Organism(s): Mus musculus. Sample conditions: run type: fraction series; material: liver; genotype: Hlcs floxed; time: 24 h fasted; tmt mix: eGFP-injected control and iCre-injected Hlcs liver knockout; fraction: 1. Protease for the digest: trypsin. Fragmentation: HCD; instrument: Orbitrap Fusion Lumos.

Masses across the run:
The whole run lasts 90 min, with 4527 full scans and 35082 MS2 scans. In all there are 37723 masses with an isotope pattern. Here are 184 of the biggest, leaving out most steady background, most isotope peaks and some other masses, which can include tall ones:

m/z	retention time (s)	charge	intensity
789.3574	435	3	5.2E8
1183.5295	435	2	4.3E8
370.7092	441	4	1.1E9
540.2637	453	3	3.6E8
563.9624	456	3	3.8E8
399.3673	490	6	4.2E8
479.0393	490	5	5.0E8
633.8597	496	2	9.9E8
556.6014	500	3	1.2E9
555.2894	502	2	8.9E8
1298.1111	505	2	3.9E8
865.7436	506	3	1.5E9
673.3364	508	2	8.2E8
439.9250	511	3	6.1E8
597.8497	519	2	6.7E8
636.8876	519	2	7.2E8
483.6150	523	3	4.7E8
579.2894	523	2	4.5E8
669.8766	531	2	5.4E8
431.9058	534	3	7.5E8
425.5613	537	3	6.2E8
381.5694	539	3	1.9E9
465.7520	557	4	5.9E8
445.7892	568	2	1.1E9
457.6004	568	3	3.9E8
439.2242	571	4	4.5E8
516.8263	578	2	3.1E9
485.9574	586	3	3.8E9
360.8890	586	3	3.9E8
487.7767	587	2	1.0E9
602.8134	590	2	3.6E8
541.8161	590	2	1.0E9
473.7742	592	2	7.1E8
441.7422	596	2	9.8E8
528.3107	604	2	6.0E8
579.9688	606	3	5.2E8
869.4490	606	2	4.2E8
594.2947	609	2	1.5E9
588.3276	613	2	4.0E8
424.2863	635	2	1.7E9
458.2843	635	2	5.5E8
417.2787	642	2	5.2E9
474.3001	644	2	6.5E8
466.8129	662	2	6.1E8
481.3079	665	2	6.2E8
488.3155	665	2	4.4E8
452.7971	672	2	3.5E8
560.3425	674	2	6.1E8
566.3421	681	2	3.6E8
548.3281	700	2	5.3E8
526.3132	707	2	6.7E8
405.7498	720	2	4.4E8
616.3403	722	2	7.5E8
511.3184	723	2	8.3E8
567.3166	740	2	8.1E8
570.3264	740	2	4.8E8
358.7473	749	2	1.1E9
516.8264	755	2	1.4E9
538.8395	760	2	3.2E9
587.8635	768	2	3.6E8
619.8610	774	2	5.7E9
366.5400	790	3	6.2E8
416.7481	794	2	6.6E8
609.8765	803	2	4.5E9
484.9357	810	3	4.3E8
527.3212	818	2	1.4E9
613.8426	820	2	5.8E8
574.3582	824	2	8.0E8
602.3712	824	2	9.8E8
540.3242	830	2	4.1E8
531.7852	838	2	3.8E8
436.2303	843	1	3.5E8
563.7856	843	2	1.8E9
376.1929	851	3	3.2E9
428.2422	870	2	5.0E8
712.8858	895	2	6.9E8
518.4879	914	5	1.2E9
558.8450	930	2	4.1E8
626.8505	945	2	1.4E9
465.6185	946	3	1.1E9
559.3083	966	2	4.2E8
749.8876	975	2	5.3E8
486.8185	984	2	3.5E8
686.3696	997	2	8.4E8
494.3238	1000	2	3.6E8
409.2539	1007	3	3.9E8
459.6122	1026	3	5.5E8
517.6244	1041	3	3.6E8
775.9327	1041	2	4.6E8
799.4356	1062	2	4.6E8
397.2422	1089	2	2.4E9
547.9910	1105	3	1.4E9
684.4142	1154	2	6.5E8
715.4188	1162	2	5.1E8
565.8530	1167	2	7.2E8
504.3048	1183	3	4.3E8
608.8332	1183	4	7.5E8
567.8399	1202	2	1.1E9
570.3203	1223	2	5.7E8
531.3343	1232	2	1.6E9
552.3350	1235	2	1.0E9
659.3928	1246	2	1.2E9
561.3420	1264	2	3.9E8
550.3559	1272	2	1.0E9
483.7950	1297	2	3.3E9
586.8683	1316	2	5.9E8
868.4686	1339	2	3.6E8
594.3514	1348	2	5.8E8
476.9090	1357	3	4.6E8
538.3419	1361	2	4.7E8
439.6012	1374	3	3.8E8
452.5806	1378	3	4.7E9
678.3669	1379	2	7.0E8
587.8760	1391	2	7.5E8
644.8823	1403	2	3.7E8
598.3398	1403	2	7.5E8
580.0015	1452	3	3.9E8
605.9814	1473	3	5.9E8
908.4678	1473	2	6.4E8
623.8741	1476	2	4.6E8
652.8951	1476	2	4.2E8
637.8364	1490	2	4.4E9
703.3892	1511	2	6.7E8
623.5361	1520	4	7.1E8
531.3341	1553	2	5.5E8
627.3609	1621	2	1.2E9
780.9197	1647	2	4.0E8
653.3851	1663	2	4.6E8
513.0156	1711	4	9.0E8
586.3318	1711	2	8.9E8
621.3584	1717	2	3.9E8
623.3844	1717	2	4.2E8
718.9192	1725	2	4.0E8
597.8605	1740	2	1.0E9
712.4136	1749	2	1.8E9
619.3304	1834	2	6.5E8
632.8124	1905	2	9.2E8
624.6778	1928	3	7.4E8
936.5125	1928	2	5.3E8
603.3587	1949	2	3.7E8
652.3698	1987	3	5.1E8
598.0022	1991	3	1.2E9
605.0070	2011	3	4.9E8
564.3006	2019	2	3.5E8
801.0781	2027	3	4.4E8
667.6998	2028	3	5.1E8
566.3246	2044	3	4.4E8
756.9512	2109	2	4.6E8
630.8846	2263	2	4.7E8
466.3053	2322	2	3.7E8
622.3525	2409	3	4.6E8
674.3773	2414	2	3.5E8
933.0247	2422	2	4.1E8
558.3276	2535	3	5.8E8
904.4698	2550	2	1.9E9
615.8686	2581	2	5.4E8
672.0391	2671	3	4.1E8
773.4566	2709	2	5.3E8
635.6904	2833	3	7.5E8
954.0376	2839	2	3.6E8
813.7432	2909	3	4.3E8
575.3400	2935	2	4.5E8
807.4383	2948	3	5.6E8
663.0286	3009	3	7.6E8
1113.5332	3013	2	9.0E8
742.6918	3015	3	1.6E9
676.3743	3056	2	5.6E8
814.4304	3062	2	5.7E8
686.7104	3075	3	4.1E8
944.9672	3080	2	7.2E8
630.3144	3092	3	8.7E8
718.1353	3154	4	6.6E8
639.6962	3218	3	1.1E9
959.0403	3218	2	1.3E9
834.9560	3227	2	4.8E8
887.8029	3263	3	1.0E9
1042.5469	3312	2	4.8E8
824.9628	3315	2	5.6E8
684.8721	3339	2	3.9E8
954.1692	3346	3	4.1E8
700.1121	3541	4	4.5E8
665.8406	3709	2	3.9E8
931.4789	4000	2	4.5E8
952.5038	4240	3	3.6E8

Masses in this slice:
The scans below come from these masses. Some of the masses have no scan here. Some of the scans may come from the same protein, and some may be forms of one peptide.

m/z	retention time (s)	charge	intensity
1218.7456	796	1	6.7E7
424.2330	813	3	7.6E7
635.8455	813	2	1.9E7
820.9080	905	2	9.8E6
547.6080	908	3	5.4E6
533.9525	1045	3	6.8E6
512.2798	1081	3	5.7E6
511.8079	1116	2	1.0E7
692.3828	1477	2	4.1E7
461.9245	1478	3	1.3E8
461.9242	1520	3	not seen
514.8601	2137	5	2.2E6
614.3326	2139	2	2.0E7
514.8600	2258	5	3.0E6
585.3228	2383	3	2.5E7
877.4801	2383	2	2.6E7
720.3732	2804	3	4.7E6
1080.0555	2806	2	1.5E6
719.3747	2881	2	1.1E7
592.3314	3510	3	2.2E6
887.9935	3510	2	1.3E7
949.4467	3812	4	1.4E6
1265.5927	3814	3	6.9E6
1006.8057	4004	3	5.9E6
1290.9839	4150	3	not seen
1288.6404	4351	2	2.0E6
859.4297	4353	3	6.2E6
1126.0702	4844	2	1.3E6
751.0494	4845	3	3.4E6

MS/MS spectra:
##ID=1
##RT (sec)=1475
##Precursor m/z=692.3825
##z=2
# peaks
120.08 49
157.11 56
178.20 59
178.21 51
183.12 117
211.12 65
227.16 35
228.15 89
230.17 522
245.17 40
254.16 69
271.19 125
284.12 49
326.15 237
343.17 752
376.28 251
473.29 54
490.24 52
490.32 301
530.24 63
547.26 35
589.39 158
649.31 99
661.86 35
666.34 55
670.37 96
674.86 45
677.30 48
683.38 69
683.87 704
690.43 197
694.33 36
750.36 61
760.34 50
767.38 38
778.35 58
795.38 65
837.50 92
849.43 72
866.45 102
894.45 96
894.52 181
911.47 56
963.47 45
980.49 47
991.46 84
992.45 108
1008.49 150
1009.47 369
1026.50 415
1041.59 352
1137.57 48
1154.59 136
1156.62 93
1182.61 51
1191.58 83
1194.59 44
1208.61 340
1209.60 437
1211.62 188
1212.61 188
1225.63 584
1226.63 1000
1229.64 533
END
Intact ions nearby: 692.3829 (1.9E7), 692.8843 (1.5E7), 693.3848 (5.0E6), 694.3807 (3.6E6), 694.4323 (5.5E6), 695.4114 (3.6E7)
Fragment ions: y1 376.28; y2 490.32; y3 589.39; y4 690.43; y5 837.50; y6 894.52; y7 1041.59; y8 1156.62; b2 228.15; b3 343.17; b4 490.24; b5 547.26; b6 694.33; b7 795.38; b8 894.45; b9 1008.49; y2-NH3 473.29; b2-NH3 211.12; b3-NH3 326.15; b5-NH3 530.24; b6-NH3 677.30; b7-NH3 778.35; b9-NH3 991.46; a6 666.34; a7 767.38; a8 866.45; a9 980.49; prec-H2O++ 683.38; prec-NH3++ 683.87; immonium F 120.08; intact tag 230.17
Leading candidate: RADFGFTVNK[TMT6plex] - 99%
Protein: Sarcosine dehydrogenase, mitochondrial (Sardh, Q99LB7)

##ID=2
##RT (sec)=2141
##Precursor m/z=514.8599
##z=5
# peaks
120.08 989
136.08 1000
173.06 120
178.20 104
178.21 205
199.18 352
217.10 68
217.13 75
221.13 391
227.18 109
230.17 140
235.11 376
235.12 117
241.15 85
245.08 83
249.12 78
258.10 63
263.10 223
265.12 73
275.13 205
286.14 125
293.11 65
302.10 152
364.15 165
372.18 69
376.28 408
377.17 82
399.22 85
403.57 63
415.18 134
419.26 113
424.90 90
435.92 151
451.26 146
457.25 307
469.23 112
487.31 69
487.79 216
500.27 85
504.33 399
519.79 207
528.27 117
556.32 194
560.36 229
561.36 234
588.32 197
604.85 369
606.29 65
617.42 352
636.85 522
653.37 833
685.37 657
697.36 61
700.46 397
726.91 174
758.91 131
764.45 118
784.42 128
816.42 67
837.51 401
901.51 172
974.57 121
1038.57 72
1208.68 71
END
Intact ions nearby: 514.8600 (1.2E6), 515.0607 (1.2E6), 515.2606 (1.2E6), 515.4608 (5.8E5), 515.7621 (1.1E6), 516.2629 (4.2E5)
Fragment ions: y1 376.28; y2 504.33; y3 617.42; y4 764.45; y5 901.51; y5++ 451.26; y6 1038.57; y6++ 519.79; y7++ 588.32; y8++ 636.85; y8+++ 424.90; y9++ 685.37; y9+++ 457.25; y10++ 758.91; y11++ 816.42; b2 227.18; b4 399.22; b5 528.27; y2-NH3 487.31; y4-CH4SO 700.46; y5-CH4SO 837.51; y5-CH4SO++ 419.26; y6-CH4SO 974.57; y6-CH4SO++ 487.79; y7-CH4SO++ 556.32; y8-CH4SO 1208.68; y8-CH4SO++ 604.85; y9-CH4SO++ 653.37; y10-CH4SO++ 726.91; y11-CH4SO++ 784.42; a2 199.18; a5 500.27; internal GD 173.06; internal TF-CO 221.13; internal FD-CO 235.11; internal PH 235.12; internal DE 245.08; internal TF 249.12; internal FD 263.10; internal YT 265.12; internal HH 275.13; internal LGD 286.14; internal EY 293.11; internal GDE 302.10; internal TFD 364.15; internal PHH 372.18; internal LGDE 415.18; internal PPHH 469.23; internal PPHHH 606.29; immonium F 120.08; immonium Y 136.08; intact tag 230.17
Leading candidate: LLGDEYTFDFPPHHHM[Oxidation]IQK[TMT6plex] - 99%
Protein: Sarcosine dehydrogenase, mitochondrial (Sardh, Q99LB7)

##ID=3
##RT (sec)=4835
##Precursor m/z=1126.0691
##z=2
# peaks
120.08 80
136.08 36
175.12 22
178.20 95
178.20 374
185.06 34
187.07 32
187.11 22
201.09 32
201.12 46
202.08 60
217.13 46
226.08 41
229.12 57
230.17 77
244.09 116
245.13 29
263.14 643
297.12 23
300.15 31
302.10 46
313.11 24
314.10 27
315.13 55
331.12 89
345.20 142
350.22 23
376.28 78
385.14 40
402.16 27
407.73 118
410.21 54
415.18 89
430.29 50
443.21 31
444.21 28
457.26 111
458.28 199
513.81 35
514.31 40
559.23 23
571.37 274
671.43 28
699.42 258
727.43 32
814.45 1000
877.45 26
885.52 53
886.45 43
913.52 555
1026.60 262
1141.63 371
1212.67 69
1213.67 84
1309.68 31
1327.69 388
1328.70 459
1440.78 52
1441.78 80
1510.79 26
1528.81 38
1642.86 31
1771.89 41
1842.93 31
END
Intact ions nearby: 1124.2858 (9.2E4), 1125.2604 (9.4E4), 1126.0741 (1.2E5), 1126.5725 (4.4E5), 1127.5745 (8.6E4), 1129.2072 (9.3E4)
Fragment ions: y2 263.14; y3 410.21; b1 345.20; b2 458.28; b3 571.37; b4 699.42; b5 814.45; b6 913.52; b7 1026.60; b8 1141.63; b9 1212.67; b10 1327.69; b11 1440.78; y2-H2O 245.13; b10-H2O 1309.68; b12-NH3 1510.79; a2 430.29; a4 671.43; a6 885.52; internal DA 187.07; internal EA 201.09; internal LS 201.12; internal SN 202.08; internal LD 229.12; internal QD 244.09; internal NEA-H2O 297.12; internal LDA 300.15; internal DAD 302.10; internal SNE-H2O 313.11; internal NEA 315.13; internal SNE 331.12; internal SNEA 402.16; internal LDAD 415.18; internal DVLD 443.21; internal LSNE 444.21; immonium F 120.08; intact tag 230.17; b9 13C 1213.67; b10 13C 1328.70; b11 13C 1441.78
Leading candidate: [TMT6plex]-DILQDVLDADLSNEAFPF - 99%
Protein: Sarcosine dehydrogenase, mitochondrial (Sardh, Q99LB7)

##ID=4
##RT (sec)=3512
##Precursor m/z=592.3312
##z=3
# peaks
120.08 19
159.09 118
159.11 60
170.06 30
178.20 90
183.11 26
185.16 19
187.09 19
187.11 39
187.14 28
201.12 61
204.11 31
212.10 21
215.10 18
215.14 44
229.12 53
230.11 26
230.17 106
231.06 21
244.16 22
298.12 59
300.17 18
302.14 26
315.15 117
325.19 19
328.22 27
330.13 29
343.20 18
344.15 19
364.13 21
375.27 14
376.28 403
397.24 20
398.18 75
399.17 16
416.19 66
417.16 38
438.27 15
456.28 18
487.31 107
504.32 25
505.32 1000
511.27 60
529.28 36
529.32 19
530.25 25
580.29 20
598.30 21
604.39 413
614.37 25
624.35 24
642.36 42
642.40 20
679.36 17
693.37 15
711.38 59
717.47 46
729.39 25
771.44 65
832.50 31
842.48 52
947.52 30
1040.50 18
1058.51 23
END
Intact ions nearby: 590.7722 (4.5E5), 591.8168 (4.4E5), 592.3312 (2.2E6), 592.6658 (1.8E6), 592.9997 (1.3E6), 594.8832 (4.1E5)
Fragment ions: y1 376.28; y2 505.32; y3 604.39; y4 717.47; y5 832.50; y6 947.52; b2 315.15; b3 416.19; b4 529.28; b5 642.36; b6 729.39; b9 1058.51; y2-H2O 487.31; y2-H2O++ 244.16; b2-NH3 298.12; b3-H2O 398.18; b3-NH3 399.17; b4-H2O 511.27; b5-H2O 624.35; b6-H2O 711.38; b9-H2O 1040.50; a5 614.37; internal SV-CO 159.11; internal LS-H2O 183.11; internal SV 187.11; internal TL-CO 187.14; internal LS 201.12; internal QT-H2O 212.10; internal VD 215.10; internal TL 215.14; internal DL 229.12; internal QT 230.11; internal DD 231.06; internal SVD 302.14; internal QTL-H2O 325.19; internal TLL 328.22; internal VDD 330.13; internal QTL 343.20; internal DDL 344.15; internal SVDD 417.16; internal QTLL 456.28; immonium W 159.09; intact tag 230.17
Leading candidate: WQTLLSVDDLVEK[TMT6plex] - 99%
Protein: N-acetylglucosamine-6-sulfatase (Gns, Q8BFR4)

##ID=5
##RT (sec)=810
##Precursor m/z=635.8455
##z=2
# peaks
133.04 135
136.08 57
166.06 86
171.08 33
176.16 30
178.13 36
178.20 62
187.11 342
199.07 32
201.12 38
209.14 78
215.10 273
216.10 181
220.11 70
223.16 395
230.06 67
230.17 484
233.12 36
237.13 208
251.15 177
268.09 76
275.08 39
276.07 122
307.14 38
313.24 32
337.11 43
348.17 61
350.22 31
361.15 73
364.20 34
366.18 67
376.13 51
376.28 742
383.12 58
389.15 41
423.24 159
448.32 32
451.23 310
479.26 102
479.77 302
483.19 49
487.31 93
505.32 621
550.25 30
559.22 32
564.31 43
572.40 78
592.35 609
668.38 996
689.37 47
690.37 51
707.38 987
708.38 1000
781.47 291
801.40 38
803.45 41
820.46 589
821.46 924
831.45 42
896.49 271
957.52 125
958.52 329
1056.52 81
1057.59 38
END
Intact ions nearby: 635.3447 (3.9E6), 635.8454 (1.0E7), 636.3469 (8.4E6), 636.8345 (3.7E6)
Fragment ions: y1 376.28; y2 505.32; y3 592.35; y4 707.38; y5 820.46; y6 957.52; y6++ 479.26; b2 215.10; b4 451.23; b5 564.31; y2-H2O 487.31; y4-H2O 689.37; a2 187.11; a4 423.24; internal VHI 350.22; internal HID 366.18; intact tag 230.17
Leading candidate: DVVHIDSEK[TMT6plex] - 99%
Protein: Protein disulfide-isomerase A5 (Pdia5, Q921X9)

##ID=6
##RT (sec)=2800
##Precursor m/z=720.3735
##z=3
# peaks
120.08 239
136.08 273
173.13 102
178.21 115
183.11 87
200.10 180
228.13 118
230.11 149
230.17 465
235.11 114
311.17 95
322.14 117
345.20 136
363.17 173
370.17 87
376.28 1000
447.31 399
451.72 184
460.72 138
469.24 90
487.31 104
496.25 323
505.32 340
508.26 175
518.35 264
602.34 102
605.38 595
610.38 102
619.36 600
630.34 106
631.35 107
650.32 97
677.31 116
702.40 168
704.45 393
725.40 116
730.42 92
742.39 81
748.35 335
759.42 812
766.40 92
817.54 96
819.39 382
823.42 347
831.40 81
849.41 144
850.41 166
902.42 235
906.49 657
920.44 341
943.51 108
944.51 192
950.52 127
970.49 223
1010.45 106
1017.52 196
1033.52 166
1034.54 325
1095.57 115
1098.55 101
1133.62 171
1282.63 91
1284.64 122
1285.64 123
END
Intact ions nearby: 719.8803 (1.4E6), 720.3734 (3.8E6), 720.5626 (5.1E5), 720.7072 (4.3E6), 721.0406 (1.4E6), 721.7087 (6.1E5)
Fragment ions: y1 376.28; y2 505.32; y3 619.36; y4 766.40; y5 823.42; y6 970.49; y7 1098.55; b6 650.32; b8 849.41; y2-H2O 487.31; y3-NH3 602.34; y4-CH4SO 702.40; y5-CH4SO 759.42; y6-CH4SO 906.49; y7-CH4SO 1034.54; y8-CH4SO 1133.62; b2-H2O 183.11; b3-H2O 311.17; b5-H2O 469.24; b8-H2O 831.40; a2 173.13; internal SAY 322.14; internal YAQ 363.17; immonium F 120.08; immonium Y 136.08; intact tag 230.17
Leading candidate: VTQSAYAQIVQFGM[Oxidation]NEK[TMT6plex] - 99%
Protein: Mitochondrial inner membrane m-AAA protease component AFG3L2 (Afg3l2, Q8JZQ2)

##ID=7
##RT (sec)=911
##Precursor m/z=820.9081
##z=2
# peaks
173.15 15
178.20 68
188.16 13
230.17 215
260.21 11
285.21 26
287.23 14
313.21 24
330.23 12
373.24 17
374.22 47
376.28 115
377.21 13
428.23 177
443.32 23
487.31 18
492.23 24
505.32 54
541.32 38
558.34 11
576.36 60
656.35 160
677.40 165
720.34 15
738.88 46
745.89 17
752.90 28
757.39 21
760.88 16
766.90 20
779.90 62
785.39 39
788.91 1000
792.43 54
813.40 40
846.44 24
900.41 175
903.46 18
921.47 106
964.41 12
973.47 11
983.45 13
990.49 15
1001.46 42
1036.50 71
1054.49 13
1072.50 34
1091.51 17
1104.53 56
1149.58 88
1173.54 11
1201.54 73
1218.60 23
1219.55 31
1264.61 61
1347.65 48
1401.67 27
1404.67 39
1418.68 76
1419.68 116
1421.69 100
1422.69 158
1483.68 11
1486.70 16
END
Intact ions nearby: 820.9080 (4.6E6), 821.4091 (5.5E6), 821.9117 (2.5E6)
Fragment ions: y1 376.28; y2 505.32; y3 576.36; y4 677.40; y5 792.43; y6 921.47; y7 1036.50; y8 1149.58; y9 1264.61; b1 377.21; b2 492.23; b4 720.34; b6 964.41; y2-H2O 487.31; y3-H2O 558.34; y6-H2O 903.46; b2-CH4SO 428.23; b3-CH4SO 541.32; b4-CH4SO 656.35; b5-CH4SO 785.39; b6-CH4SO 900.41; b7-CH4SO 1001.46; b8-CH4SO 1072.50; b9-CH4SO 1201.54; prec-CH4SO++ 788.91; intact tag 230.17
Leading candidate: [TMT6plex]-M[Oxidation]DIDEDTAEK[TMT6plex] - 99%
Protein: 3-keto-steroid reductase/17-beta-hydroxysteroid dehydrogenase 7 (Hsd17b7, O88736)

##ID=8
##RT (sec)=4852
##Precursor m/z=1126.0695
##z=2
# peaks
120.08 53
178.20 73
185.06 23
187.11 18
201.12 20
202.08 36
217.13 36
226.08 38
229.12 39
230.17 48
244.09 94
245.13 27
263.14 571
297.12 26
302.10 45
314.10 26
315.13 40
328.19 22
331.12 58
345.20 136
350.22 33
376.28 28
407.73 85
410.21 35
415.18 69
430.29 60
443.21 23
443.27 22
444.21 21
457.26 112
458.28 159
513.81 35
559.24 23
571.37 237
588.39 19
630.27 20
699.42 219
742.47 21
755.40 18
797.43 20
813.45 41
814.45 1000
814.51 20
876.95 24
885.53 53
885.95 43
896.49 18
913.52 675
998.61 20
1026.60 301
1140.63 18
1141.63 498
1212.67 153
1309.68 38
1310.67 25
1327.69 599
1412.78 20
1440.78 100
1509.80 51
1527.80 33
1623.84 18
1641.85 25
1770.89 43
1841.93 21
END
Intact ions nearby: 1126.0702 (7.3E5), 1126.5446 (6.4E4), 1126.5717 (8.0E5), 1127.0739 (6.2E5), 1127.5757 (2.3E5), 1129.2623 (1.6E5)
Same precursor as scan 3 and at about the same time. The peaks in common include scan 3's b6, b7, b8, b9, b10, b11, y2 and y3.
Fragment ions: y2 263.14; y3 410.21; b1 345.20; b2 458.28; b3 571.37; b4 699.42; b5 814.45; b6 913.52; b7 1026.60; b8 1141.63; b9 1212.67; b10 1327.69; b11 1440.78; b12 1527.80; b13 1641.85; b14 1770.89; b15 1841.93; y2-H2O 245.13; b5-NH3 797.43; b6-NH3 896.49; b10-H2O 1309.68; b10-NH3 1310.67; b12-H2O 1509.80; b13-H2O 1623.84; a2 430.29; a6 885.53; a7 998.61; a11 1412.78; internal LS 201.12; internal SN 202.08; internal LD 229.12; internal QD 244.09; internal NEA-H2O 297.12; internal DAD 302.10; internal NEA 315.13; internal DVL 328.19; internal SNE 331.12; internal LDAD 415.18; internal DVLD 443.21; internal LSNE 444.21; immonium F 120.08; intact tag 230.17
Leading candidate: [TMT6plex]-DILQDVLDADLSNEAFPF - 99%
Protein: Sarcosine dehydrogenase, mitochondrial (Sardh, Q99LB7)

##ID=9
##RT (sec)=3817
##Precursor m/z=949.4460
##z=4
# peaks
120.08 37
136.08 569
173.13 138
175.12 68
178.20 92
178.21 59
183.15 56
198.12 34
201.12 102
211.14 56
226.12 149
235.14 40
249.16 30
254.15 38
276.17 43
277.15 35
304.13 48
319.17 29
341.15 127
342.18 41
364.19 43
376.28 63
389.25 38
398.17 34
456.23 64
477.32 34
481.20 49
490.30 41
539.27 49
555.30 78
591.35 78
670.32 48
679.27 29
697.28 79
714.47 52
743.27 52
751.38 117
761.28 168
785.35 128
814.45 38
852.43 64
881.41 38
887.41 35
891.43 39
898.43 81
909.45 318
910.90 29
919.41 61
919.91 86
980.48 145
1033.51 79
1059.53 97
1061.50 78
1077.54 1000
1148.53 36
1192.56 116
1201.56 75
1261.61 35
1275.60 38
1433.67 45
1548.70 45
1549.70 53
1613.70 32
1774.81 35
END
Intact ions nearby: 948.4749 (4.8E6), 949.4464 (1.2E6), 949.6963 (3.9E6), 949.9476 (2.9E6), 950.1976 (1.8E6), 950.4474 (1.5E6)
Fragment ions: y1 175.12; y2 276.17; y3 389.25; y4 490.30; y5 591.35; y6 751.38; y7 852.43; y8 909.45; y9 980.48; y10 1077.54; y10++ 539.27; y11 1192.56; y17++ 919.41; b2 201.12; b3 364.19; b9 1033.51; b10 1148.53; b11 1261.61; y8-H2O 891.43; y10-H2O 1059.53; y12-CH4SO 1275.60; y14-CH4SO 1433.67; y15-CH4SO 1548.70; y17-CH4SO++ 887.41; y17-NH3++ 910.90; a2 173.13; internal PL-CO 183.15; internal PQ-CO 198.12; internal PL 211.14; internal PQ 226.12; internal LY-CO 249.16; internal LY 277.15; internal PQD 341.15; internal PLM 342.18; internal PQDG 398.17; internal PLMN 456.23; internal PLMNV 555.30; internal PLMNVD 670.32; immonium Y 136.08; y17++ 13C 919.91; y15-CH4SO 13C 1549.70
Leading candidate: SLYPLMNVDDLYGTLYVPQDGTM[Oxidation]DPAGTC[Carbamidomethyl]TTLTR - 95%
Protein: Sarcosine dehydrogenase, mitochondrial (Sardh, Q99LB7)

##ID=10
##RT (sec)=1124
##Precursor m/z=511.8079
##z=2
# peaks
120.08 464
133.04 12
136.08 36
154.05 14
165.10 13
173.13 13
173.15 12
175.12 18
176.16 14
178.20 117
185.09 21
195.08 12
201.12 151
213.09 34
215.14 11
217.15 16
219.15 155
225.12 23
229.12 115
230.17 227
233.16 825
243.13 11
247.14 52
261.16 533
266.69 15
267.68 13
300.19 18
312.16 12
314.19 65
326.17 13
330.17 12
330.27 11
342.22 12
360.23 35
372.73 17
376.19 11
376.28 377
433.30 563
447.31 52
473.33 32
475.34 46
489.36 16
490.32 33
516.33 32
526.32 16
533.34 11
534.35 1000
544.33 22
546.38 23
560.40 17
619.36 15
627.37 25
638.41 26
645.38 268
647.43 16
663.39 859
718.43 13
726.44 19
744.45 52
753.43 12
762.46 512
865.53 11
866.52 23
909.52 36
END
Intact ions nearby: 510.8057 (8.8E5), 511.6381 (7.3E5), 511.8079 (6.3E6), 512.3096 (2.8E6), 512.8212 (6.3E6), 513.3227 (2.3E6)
Fragment ions: y1 376.28; y2 433.30; y3 534.35; y4 663.39; y5 762.46; y6 909.52; b2 261.16; b3 360.23; y3-H2O 516.33; y4-H2O 645.38; y5-H2O 744.45; y5-H2O++ 372.73; b3-H2O 342.22; a2 233.16; internal VE-CO 201.12; internal FV-CO 219.15; internal VE 229.12; internal FV 247.14; internal VET-H2O 312.16; internal VET 330.17; internal FVE 376.19; immonium F 120.08; intact tag 230.17
Leading candidate: LFVETGK[TMT6plex] - 99%
Protein: Small ribosomal subunit protein mS23 (Mrps23, Q8VE22)

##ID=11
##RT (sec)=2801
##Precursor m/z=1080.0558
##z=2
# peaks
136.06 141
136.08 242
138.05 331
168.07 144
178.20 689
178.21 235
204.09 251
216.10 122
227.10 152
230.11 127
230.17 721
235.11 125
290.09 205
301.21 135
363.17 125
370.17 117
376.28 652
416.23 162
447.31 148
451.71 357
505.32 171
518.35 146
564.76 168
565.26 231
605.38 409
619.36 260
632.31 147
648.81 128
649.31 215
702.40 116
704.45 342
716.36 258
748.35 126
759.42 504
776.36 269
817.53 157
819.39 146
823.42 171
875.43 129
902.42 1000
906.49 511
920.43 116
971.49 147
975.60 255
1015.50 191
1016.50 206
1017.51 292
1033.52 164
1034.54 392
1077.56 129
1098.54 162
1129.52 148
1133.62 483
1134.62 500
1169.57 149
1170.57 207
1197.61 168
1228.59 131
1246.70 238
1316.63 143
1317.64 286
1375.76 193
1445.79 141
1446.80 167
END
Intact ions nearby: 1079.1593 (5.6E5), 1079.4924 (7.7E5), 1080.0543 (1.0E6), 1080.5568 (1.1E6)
Same neutral mass as scan 6, at another charge and at about the same time. The peaks in common include scan 6's y1, y2, y3, y5 and y7.
Fragment ions: y1 376.28; y2 505.32; y3 619.36; y5 823.42; y7 1098.54; y8 1197.61; y4-CH4SO 702.40; y5-CH4SO 759.42; y6-CH4SO 906.49; y7-CH4SO 1034.54; y8-CH4SO 1133.62; y9-CH4SO 1246.70; y11-CH4SO 1445.79; y15-NH3++ 971.49; b6-H2O 632.31; immonium Y 136.08; intact tag 230.17; y8-CH4SO 13C 1134.62; y11-CH4SO 13C 1446.80
Leading candidate: VTQSAYAQIVQFGM[Oxidation]NEK[TMT6plex] - 60%
Protein: Mitochondrial inner membrane m-AAA protease component AFG3L2 (Afg3l2, Q8JZQ2), if the peptide is right

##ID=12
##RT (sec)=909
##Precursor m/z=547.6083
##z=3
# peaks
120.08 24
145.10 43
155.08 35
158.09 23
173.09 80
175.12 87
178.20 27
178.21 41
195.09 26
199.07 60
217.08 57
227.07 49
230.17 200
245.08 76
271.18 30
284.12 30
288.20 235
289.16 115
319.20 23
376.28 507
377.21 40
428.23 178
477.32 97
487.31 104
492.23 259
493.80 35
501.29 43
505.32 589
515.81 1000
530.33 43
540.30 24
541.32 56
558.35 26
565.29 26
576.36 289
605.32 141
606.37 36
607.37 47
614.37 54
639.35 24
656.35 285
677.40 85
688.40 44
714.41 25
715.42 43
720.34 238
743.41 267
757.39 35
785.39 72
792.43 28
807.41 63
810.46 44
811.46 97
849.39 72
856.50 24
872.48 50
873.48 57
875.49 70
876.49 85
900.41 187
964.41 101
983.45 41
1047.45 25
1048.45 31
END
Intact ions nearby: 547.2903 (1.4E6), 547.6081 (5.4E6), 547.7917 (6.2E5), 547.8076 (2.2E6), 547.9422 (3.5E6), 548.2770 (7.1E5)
The same neutral mass as scan 7, at another charge and at about the same time. Shared peaks include scan 7's b2, b4, b6, y1, y2, y3, y4 and y5.
Fragment ions: y1 376.28; y2 505.32; y3 576.36; y4 677.40; y5 792.43; b1 377.21; b2 492.23; b3 605.32; b4 720.34; b5 849.39; b6 964.41; y2-H2O 487.31; y3-H2O 558.35; b2-CH4SO 428.23; b3-CH4SO 541.32; b4-CH4SO 656.35; b5-CH4SO 785.39; b6-CH4SO 900.41; b7-H2O 1047.45; intact tag 230.17; b7-H2O 13C 1048.45
Leading candidate: [TMT6plex]-M[Oxidation]DIDEDTAEK[TMT6plex] - 99%
Protein: 3-keto-steroid reductase/17-beta-hydroxysteroid dehydrogenase 7 (Hsd17b7, O88736)

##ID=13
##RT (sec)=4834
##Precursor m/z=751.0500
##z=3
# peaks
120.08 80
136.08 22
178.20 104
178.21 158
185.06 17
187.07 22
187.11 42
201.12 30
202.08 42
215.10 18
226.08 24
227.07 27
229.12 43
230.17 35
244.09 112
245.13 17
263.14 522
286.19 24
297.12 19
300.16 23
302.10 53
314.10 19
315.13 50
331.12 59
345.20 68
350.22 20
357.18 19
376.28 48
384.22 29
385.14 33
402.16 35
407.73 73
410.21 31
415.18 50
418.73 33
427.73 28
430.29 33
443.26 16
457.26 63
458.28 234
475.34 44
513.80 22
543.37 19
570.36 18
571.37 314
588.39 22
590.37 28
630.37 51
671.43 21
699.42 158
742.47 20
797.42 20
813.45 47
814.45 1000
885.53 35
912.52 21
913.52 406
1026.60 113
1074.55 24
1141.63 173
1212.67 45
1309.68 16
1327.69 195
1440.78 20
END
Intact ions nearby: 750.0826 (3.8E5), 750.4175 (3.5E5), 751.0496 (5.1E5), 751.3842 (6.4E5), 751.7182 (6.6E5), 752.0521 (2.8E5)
The same neutral mass as scan 8, at another charge and at about the same time. The peaks in common include that scan's b6, b7, b8, b9, b10, b11, y2 and y3.
Fragment ions: y2 263.14; y3 410.21; b1 345.20; b2 458.28; b3 571.37; b4 699.42; b5 814.45; b6 913.52; b7 1026.60; b8 1141.63; b9 1212.67; b10 1327.69; b11 1440.78; y2-H2O 245.13; b5-NH3 797.42; b10-H2O 1309.68; a2 430.29; a3 543.37; a4 671.43; a6 885.53; internal DA 187.07; internal DV-CO 187.11; internal LS 201.12; internal SN 202.08; internal DV 215.10; internal LD 229.12; internal QD 244.09; internal NEA-H2O 297.12; internal LDA 300.16; internal DAD 302.10; internal NEA 315.13; internal SNE 331.12; internal LQD 357.18; internal SNEA 402.16; internal LDAD 415.18; immonium F 120.08; intact tag 230.17
Leading candidate: [TMT6plex]-DILQDVLDADLSNEAFPF - 99%
Protein: Sarcosine dehydrogenase, mitochondrial (Sardh, Q99LB7)

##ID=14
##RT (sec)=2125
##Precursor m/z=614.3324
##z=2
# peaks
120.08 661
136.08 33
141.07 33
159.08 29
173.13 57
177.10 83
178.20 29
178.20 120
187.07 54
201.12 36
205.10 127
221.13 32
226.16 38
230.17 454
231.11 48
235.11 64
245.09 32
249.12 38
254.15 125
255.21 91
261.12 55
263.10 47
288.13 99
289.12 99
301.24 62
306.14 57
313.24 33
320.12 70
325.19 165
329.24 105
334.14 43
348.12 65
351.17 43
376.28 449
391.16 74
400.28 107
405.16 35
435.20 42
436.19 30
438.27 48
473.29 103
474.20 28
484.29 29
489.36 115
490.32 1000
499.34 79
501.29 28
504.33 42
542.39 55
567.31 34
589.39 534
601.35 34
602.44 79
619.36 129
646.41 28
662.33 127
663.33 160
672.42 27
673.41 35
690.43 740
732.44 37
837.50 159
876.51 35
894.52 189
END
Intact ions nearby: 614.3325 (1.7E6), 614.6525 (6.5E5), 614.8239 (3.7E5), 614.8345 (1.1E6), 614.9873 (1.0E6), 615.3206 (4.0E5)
Relative to scan 1, the neutral mass is about 156.10 Da lighter. The peaks in common include scan 1's y1, y2, y3, y4, y5 and y6. Shifted by that mass: that scan's b3 to 187.07 (b2 here), b4 to 334.14 (b3 here), b5 to 391.16 (b4 here).
Fragment ions: y1 376.28; y2 490.32; y3 589.39; y4 690.43; y5 837.50; y6 894.52; b2 187.07; b3 334.14; b4 391.16; y2-NH3 473.29; y4-H2O 672.42; y4-NH3 673.41; y6-H2O 876.51; a2 159.08; a3 306.14; internal TV-CO 173.13; internal FG-CO 177.10; internal TV 201.12; internal FG 205.10; internal FT-CO 221.13; internal FT-H2O 231.11; internal DF-CO 235.11; internal FT 249.12; internal DF 263.10; internal DFG 320.12; immonium F 120.08; intact tag 230.17
Leading candidate: ADFGFTVNK[TMT6plex] - 99%
Protein: Sarcosine dehydrogenase, mitochondrial (Sardh, Q99LB7)

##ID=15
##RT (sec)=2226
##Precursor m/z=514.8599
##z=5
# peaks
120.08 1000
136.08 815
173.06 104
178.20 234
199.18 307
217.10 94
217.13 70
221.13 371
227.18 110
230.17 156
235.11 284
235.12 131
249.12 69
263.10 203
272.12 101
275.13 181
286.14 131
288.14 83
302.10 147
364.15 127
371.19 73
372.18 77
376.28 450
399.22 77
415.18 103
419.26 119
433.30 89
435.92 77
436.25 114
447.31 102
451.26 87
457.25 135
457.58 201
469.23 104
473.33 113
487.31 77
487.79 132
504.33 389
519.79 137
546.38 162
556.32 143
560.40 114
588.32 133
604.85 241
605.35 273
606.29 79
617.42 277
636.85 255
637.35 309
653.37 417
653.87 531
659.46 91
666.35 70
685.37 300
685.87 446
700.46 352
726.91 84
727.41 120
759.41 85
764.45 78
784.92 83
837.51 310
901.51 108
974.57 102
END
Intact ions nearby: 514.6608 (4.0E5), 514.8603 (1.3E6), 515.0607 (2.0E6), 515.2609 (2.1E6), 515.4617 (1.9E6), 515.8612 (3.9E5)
Same precursor as scan 2. The peaks in common include that scan's y4, y5, y5++, y6++, y7++, y8++, y9++ and y9+++.
Fragment ions: y1 376.28; y2 504.33; y3 617.42; y4 764.45; y5 901.51; y5++ 451.26; y6++ 519.79; y7++ 588.32; y8++ 636.85; y9++ 685.37; y9+++ 457.25; b2 227.18; b4 399.22; y2-NH3 487.31; y4-CH4SO 700.46; y5-CH4SO 837.51; y5-CH4SO++ 419.26; y6-CH4SO 974.57; y6-CH4SO++ 487.79; y7-CH4SO++ 556.32; y8-CH4SO++ 604.85; y9-CH4SO++ 653.37; a2 199.18; internal LGD 286.14; internal GDE 302.10; internal TFD 364.15; internal PHH 372.18; internal LGDE 415.18; internal PPHH 469.23; internal PPHHH 606.29; immonium F 120.08; immonium Y 136.08; intact tag 230.17; y9+++ 13C 457.58; y8-CH4SO++ 13C 605.35; y8++ 13C 637.35; y9-CH4SO++ 13C 653.87; y9++ 13C 685.87
Leading candidate: LLGDEYTFDFPPHHHM[Oxidation]IQK[TMT6plex] - 99%
Protein: Sarcosine dehydrogenase, mitochondrial (Sardh, Q99LB7)

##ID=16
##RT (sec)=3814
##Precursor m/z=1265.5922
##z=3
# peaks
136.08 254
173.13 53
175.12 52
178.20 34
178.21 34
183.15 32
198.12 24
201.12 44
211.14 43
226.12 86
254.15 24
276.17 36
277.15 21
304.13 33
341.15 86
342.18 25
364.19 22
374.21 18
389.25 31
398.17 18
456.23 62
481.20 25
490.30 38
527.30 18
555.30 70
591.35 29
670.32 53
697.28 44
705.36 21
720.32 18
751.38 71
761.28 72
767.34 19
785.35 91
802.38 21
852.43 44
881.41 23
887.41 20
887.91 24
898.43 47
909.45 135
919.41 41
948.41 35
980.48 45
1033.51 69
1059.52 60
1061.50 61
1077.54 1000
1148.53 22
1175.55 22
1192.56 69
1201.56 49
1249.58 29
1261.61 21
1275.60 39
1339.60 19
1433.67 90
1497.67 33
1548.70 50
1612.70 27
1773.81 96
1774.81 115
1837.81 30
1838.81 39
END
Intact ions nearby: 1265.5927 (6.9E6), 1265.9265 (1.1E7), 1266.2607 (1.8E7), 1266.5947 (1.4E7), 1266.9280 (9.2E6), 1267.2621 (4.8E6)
The same neutral mass as scan 9, in a different charge state and at about the same time. The peaks in common include scan 9's y5, y6, y7, y8, y9, y10, y11 and y17++.
Fragment ions: y1 175.12; y2 276.17; y3 389.25; y4 490.30; y5 591.35; y6 751.38; y7 852.43; y8 909.45; y9 980.48; y10 1077.54; y11 1192.56; y12 1339.60; y14 1497.67; y15 1612.70; y17 1837.81; y17++ 919.41; b2 201.12; b3 364.19; b6 705.36; b9 1033.51; b10 1148.53; b11 1261.61; y10-H2O 1059.52; y12-CH4SO 1275.60; y14-CH4SO 1433.67; y15-CH4SO 1548.70; y17-CH4SO 1773.81; y17-CH4SO++ 887.41; b7-NH3 802.38; a2 173.13; internal PL-CO 183.15; internal PQ-CO 198.12; internal PL 211.14; internal PQ 226.12; internal LY 277.15; internal PQD 341.15; internal PLM 342.18; internal LYP 374.21; internal PQDG 398.17; internal PLMN 456.23; internal PLMNV 555.30; internal PLMNVD 670.32; immonium Y 136.08; y17-CH4SO++ 13C 887.91; y17-CH4SO 13C 1774.81; y17 13C 1838.81
Leading candidate: SLYPLMNVDDLYGTLYVPQDGTM[Oxidation]DPAGTC[Carbamidomethyl]TTLTR - 99%
Protein: Sarcosine dehydrogenase, mitochondrial (Sardh, Q99LB7)

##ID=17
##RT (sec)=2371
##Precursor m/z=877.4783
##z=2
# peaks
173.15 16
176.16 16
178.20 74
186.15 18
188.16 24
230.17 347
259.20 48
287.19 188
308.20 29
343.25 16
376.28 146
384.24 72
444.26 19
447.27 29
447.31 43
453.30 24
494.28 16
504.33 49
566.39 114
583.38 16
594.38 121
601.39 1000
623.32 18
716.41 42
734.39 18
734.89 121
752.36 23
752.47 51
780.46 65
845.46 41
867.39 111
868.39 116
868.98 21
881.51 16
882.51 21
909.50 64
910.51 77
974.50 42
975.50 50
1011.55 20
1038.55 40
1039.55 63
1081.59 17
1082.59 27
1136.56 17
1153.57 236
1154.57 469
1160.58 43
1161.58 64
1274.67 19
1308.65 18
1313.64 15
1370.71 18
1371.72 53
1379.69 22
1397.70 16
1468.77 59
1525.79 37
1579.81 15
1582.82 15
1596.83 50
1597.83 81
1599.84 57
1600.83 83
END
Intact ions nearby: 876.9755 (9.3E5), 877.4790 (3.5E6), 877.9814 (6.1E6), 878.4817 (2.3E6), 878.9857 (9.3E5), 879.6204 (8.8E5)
Fragment ions: y1 376.28; y2 447.31; y3 504.33; y4 601.39; y5 716.41; y6 845.46; y7 974.50; y8 1160.58; y10 1370.71; y11++ 734.39; b1 287.19; b2 384.24; b4 594.38; b5 780.46; b6 909.50; b7 1038.55; b8 1153.57; y4-H2O 583.38; a1 259.20; a3 453.30; a4 566.39; a5 752.47; a6 881.51; internal PPL 308.20; internal PPLW 494.28; internal PPLWE 623.32; internal PPLWEE 752.36; intact tag 230.17; y7 13C 975.50
Leading candidate: [TMT6plex]-GPPLWEEDPGAK[TMT6plex] - 99%
Protein: Protein disulfide-isomerase A5 (Pdia5, Q921X9)

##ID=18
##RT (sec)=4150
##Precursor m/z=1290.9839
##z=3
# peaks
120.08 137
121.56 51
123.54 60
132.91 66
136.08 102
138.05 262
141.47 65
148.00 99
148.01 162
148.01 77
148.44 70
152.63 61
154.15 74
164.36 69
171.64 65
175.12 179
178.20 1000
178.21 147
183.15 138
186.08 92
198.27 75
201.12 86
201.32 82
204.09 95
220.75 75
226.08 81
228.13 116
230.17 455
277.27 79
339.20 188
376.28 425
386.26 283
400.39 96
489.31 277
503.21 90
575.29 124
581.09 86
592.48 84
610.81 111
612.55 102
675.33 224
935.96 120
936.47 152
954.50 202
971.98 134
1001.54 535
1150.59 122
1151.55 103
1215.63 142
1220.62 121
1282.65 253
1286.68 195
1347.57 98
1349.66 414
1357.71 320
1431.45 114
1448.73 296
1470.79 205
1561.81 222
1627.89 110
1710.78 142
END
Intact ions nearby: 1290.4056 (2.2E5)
Fragment ions: y1 175.12; y10 1001.54; y12 1215.63; y13 1286.68; y14 1357.71; y15 1470.79; b2 489.31; b8++ 575.29; b9 1220.62; b9++ 610.81; b10 1349.66; b10++ 675.33; b11 1448.73; b12 1561.81; b15++ 935.96; b20++ 1151.55; internal PEFE 503.21; immonium F 120.08; intact tag 230.17; b15++ 13C 936.47
Leading candidate: MK[TMT6plex]PEFESAAEVLHGDAESSGVLAAVDATVNEALAGR - 90%
Protein: Protein disulfide-isomerase A5 (Pdia5, Q921X9)

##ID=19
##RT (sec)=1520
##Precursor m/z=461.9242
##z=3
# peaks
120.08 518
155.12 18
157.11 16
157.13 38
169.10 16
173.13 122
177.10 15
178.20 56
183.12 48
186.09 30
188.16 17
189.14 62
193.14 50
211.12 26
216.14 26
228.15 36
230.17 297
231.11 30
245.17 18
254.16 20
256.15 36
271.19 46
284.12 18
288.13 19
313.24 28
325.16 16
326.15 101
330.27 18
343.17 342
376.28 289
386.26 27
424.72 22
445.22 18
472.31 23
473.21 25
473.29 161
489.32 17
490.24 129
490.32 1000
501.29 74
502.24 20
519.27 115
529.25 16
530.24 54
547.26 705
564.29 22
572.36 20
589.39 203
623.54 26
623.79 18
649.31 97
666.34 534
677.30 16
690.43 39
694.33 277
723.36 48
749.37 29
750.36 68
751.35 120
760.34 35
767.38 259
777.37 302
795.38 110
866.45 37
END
Same neutral mass as scan 1, at another charge. Recurring here: scan 1's b4, b5, b6, b7, y1, y2, y3 and y4.
Fragment ions: y1 376.28; y2 490.32; y3 589.39; y4 690.43; b2 228.15; b3 343.17; b4 490.24; b5 547.26; b6 694.33; b7 795.38; y2-H2O 472.31; y2-NH3 473.29; y3-NH3 572.36; b2-NH3 211.12; b3-H2O 325.16; b3-NH3 326.15; b4-NH3 473.21; b5-H2O 529.25; b5-NH3 530.24; b6-NH3 677.30; b7-H2O 777.37; a5 519.27; a6 666.34; a7 767.38; immonium F 120.08; intact tag 230.17
Leading candidate: RADFGFTVNK[TMT6plex] - 99%
Protein: Sarcosine dehydrogenase, mitochondrial (Sardh, Q99LB7)

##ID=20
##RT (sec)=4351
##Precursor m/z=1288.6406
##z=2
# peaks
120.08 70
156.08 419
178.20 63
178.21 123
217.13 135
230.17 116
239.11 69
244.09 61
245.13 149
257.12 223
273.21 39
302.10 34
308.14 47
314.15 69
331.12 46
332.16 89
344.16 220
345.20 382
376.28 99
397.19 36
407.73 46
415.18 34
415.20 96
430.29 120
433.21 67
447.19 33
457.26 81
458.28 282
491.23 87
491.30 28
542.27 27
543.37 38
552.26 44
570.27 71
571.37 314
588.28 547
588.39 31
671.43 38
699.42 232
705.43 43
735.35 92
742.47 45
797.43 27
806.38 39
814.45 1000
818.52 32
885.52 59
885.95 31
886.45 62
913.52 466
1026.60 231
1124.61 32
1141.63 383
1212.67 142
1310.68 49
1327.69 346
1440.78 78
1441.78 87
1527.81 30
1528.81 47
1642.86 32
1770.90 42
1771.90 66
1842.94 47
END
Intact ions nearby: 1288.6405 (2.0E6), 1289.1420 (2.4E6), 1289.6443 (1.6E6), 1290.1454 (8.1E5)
Relative to scan 13, this peptide measures about 325.14 Da heavier. Recurring here: that scan's b4, b5, b6, b7, b8, b9, b10 and b11. Shifted by that mass: that scan's y2 to 588.28 (y5 here), y3 to 735.35 (y6 here).
Fragment ions: y1 156.08; y2 257.12; y3 344.16; y4 491.23; y5 588.28; y6 735.35; y7 806.38; b1 345.20; b2 458.28; b3 571.37; b4 699.42; b5 814.45; b6 913.52; b7 1026.60; b8 1141.63; b9 1212.67; b10 1327.69; b11 1440.78; b12 1527.81; b14 1770.90; y2-H2O 239.11; y5-H2O 570.27; b5-NH3 797.43; b8-NH3 1124.61; b10-NH3 1310.68; a2 430.29; a3 543.37; a4 671.43; a6 885.52; internal FP-CO 217.13; internal QD 244.09; internal FP 245.13; internal DAD 302.10; internal PFS-H2O 314.15; internal SNE 331.12; internal PFS 332.16; internal LDAD 415.18; internal PFST 433.21; immonium F 120.08; intact tag 230.17; b11 13C 1441.78; b12 13C 1528.81; b14 13C 1771.90
Leading candidate: [TMT6plex]-DILQDVLDADLSNEAFPFSTH - 99%
Protein: Sarcosine dehydrogenase, mitochondrial (Sardh, Q99LB7)

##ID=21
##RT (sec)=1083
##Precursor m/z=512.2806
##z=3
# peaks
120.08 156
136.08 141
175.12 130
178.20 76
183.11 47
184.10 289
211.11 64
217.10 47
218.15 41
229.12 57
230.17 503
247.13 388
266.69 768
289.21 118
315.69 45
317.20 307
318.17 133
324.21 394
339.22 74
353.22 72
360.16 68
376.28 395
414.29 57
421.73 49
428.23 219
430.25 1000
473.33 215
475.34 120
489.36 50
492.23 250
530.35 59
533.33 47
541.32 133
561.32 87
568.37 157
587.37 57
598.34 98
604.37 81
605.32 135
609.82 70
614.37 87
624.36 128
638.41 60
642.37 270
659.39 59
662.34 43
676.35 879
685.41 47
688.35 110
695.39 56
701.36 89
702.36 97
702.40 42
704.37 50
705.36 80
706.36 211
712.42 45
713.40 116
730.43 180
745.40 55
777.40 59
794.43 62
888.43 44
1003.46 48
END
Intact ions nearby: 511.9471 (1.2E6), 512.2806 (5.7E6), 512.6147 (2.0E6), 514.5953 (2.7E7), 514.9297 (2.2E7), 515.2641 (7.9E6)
Fragment ions: y1 175.12; y2++ 266.69; y3++ 324.21; y5++ 430.25; y8++ 609.82; b1 317.20; b3 561.32; b4 676.35; b6 888.43; b7 1003.46; y3-NH3++ 315.69; y4-NH3 745.40; y5-NH3++ 421.73; a1 289.21; a3 533.33; internal PFD 360.16; immonium F 120.08; intact tag 230.17
Leading candidate: [TMT6plex]-SPFDPDN[Deamidated]K[TMT6plex]R - 98%
Protein: Sarcosine dehydrogenase, mitochondrial (Sardh, Q99LB7)

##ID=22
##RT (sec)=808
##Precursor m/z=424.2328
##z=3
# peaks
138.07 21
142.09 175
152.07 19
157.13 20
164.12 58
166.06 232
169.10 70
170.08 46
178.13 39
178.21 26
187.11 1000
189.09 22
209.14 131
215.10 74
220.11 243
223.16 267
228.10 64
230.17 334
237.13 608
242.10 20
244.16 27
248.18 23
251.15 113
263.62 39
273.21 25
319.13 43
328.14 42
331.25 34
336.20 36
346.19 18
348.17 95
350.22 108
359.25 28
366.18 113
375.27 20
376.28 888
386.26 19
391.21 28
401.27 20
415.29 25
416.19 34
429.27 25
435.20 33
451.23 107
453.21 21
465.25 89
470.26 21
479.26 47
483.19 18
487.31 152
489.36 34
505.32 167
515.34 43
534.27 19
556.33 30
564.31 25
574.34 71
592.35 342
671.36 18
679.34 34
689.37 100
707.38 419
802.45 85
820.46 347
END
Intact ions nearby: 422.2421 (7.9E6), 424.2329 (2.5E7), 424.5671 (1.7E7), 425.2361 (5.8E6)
The same neutral mass as scan 5, in a different charge state and at about the same time. Shared peaks include that scan's b4, b5, y1, y2, y3, y4, y5 and y6++.
Fragment ions: y1 376.28; y2 505.32; y3 592.35; y4 707.38; y5 820.46; y6++ 479.26; b2 215.10; b4 451.23; b5 564.31; b6 679.34; y1-NH3 359.25; y2-H2O 487.31; y2-H2O++ 244.16; y3-H2O 574.34; y4-H2O 689.37; y5-H2O 802.45; y6-H2O++ 470.26; a2 187.11; internal VH-CO 209.14; internal HI-CO 223.16; internal VH 237.13; internal HI 251.15; internal VVH 336.20; internal VHI 350.22; internal HID 366.18; internal HIDS 453.21; internal VHID 465.25; intact tag 230.17
Leading candidate: DVVHIDSEK[TMT6plex] - 99%
Protein: Protein disulfide-isomerase A5 (Pdia5, Q921X9)

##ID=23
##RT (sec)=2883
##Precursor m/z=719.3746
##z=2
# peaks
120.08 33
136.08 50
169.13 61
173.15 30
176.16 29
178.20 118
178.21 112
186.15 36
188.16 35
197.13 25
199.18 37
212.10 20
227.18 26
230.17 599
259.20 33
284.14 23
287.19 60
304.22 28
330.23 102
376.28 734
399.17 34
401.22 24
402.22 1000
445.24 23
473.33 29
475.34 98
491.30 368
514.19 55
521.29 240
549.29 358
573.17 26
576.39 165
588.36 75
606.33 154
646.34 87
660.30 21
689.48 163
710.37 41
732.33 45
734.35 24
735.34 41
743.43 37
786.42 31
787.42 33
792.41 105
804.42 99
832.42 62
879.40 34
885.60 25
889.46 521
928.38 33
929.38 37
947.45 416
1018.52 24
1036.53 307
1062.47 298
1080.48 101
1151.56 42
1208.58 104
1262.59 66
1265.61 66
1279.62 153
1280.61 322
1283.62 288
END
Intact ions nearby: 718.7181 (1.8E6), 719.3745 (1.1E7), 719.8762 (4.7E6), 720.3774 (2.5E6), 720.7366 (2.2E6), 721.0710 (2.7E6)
Fragment ions: y1 376.28; y2 491.30; y3 606.33; y4 792.41; y5 889.46; y5++ 445.24; y6 1036.53; y7 1151.56; b1 287.19; b2 402.22; b3 549.29; b4 646.34; b5 832.42; b6 947.45; b7 1062.47; y6-H2O 1018.52; a1 259.20; a3 521.29; a5 804.42; prec-H2O++ 710.37; internal PW 284.14; internal PWD 399.17; internal PWDD 514.19; immonium F 120.08; intact tag 230.17
Leading candidate: [TMT6plex]-GDFPWDDK[TMT6plex] - 99%
Protein: Mitochondrial inner membrane m-AAA protease component AFG3L2 (Afg3l2, Q8JZQ2)

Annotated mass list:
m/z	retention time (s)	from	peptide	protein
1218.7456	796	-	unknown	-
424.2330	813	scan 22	DVVHIDSEK[TMT6plex]	Pdia5
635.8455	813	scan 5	DVVHIDSEK[TMT6plex]	Pdia5
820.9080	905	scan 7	[TMT6plex]-M[Oxidation]DIDEDTAEK[TMT6plex]	Hsd17b7
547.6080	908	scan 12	[TMT6plex]-M[Oxidation]DIDEDTAEK[TMT6plex]	Hsd17b7
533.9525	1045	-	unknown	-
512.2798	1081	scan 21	[TMT6plex]-SPFDPDN[Deamidated]K[TMT6plex]R	Sardh
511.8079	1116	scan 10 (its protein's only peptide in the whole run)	LFVETGK[TMT6plex]	Mrps23 (rests on one peptide)
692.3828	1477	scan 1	RADFGFTVNK[TMT6plex]	Sardh
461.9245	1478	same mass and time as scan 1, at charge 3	RADFGFTVNK[TMT6plex]	Sardh
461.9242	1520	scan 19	RADFGFTVNK[TMT6plex]	Sardh
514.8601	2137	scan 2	LLGDEYTFDFPPHHHM[Oxidation]IQK[TMT6plex]	Sardh
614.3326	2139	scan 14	ADFGFTVNK[TMT6plex]	Sardh
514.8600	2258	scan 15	LLGDEYTFDFPPHHHM[Oxidation]IQK[TMT6plex]	Sardh
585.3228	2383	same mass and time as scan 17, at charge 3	[TMT6plex]-GPPLWEEDPGAK[TMT6plex]	Pdia5
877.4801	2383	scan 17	[TMT6plex]-GPPLWEEDPGAK[TMT6plex]	Pdia5
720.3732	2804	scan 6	VTQSAYAQIVQFGM[Oxidation]NEK[TMT6plex]	Afg3l2
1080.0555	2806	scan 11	VTQSAYAQIVQFGM[Oxidation]NEK[TMT6plex] (uncertain)	Afg3l2, if the peptide is right
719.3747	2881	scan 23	[TMT6plex]-GDFPWDDK[TMT6plex]	Afg3l2
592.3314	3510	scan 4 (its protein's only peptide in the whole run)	WQTLLSVDDLVEK[TMT6plex]	Gns (rests on one peptide)
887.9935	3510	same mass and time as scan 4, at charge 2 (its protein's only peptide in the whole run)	WQTLLSVDDLVEK[TMT6plex]	Gns (rests on one peptide)
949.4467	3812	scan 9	SLYPLMNVDDLYGTLYVPQDGTM[Oxidation]DPAGTC[Carbamidomethyl]TTLTR	Sardh
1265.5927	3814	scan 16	SLYPLMNVDDLYGTLYVPQDGTM[Oxidation]DPAGTC[Carbamidomethyl]TTLTR	Sardh
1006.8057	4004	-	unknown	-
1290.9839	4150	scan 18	MK[TMT6plex]PEFESAAEVLHGDAESSGVLAAVDATVNEALAGR	Pdia5
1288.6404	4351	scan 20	[TMT6plex]-DILQDVLDADLSNEAFPFSTH	Sardh
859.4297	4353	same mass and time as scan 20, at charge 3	[TMT6plex]-DILQDVLDADLSNEAFPFSTH	Sardh
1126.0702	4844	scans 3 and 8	[TMT6plex]-DILQDVLDADLSNEAFPF	Sardh
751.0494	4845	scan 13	[TMT6plex]-DILQDVLDADLSNEAFPF	Sardh

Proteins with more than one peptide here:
- Scans 1, 2, 3, 8, 9, 13, 14, 15, 16, 19, 20 and 21: 7 peptides of Sarcosine dehydrogenase, mitochondrial (Sardh, Q99LB7). These scans cover residues 190-223, 542-560, 693-713, 855-864 and 906-914 of its 919 residues.
- Scans 5, 17, 18 and 22: 3 peptides of Protein disulfide-isomerase A5 (Pdia5, Q921X9). These scans cover residues 138-158 and 309-344 of its 517 residues.
- Scans 6 and 23: 2 peptides of Mitochondrial inner membrane m-AAA protease component AFG3L2 (Afg3l2, Q8JZQ2). These scans cover residues 133-140 and 652-668 of its 802 residues. Scan 11 may belong here too.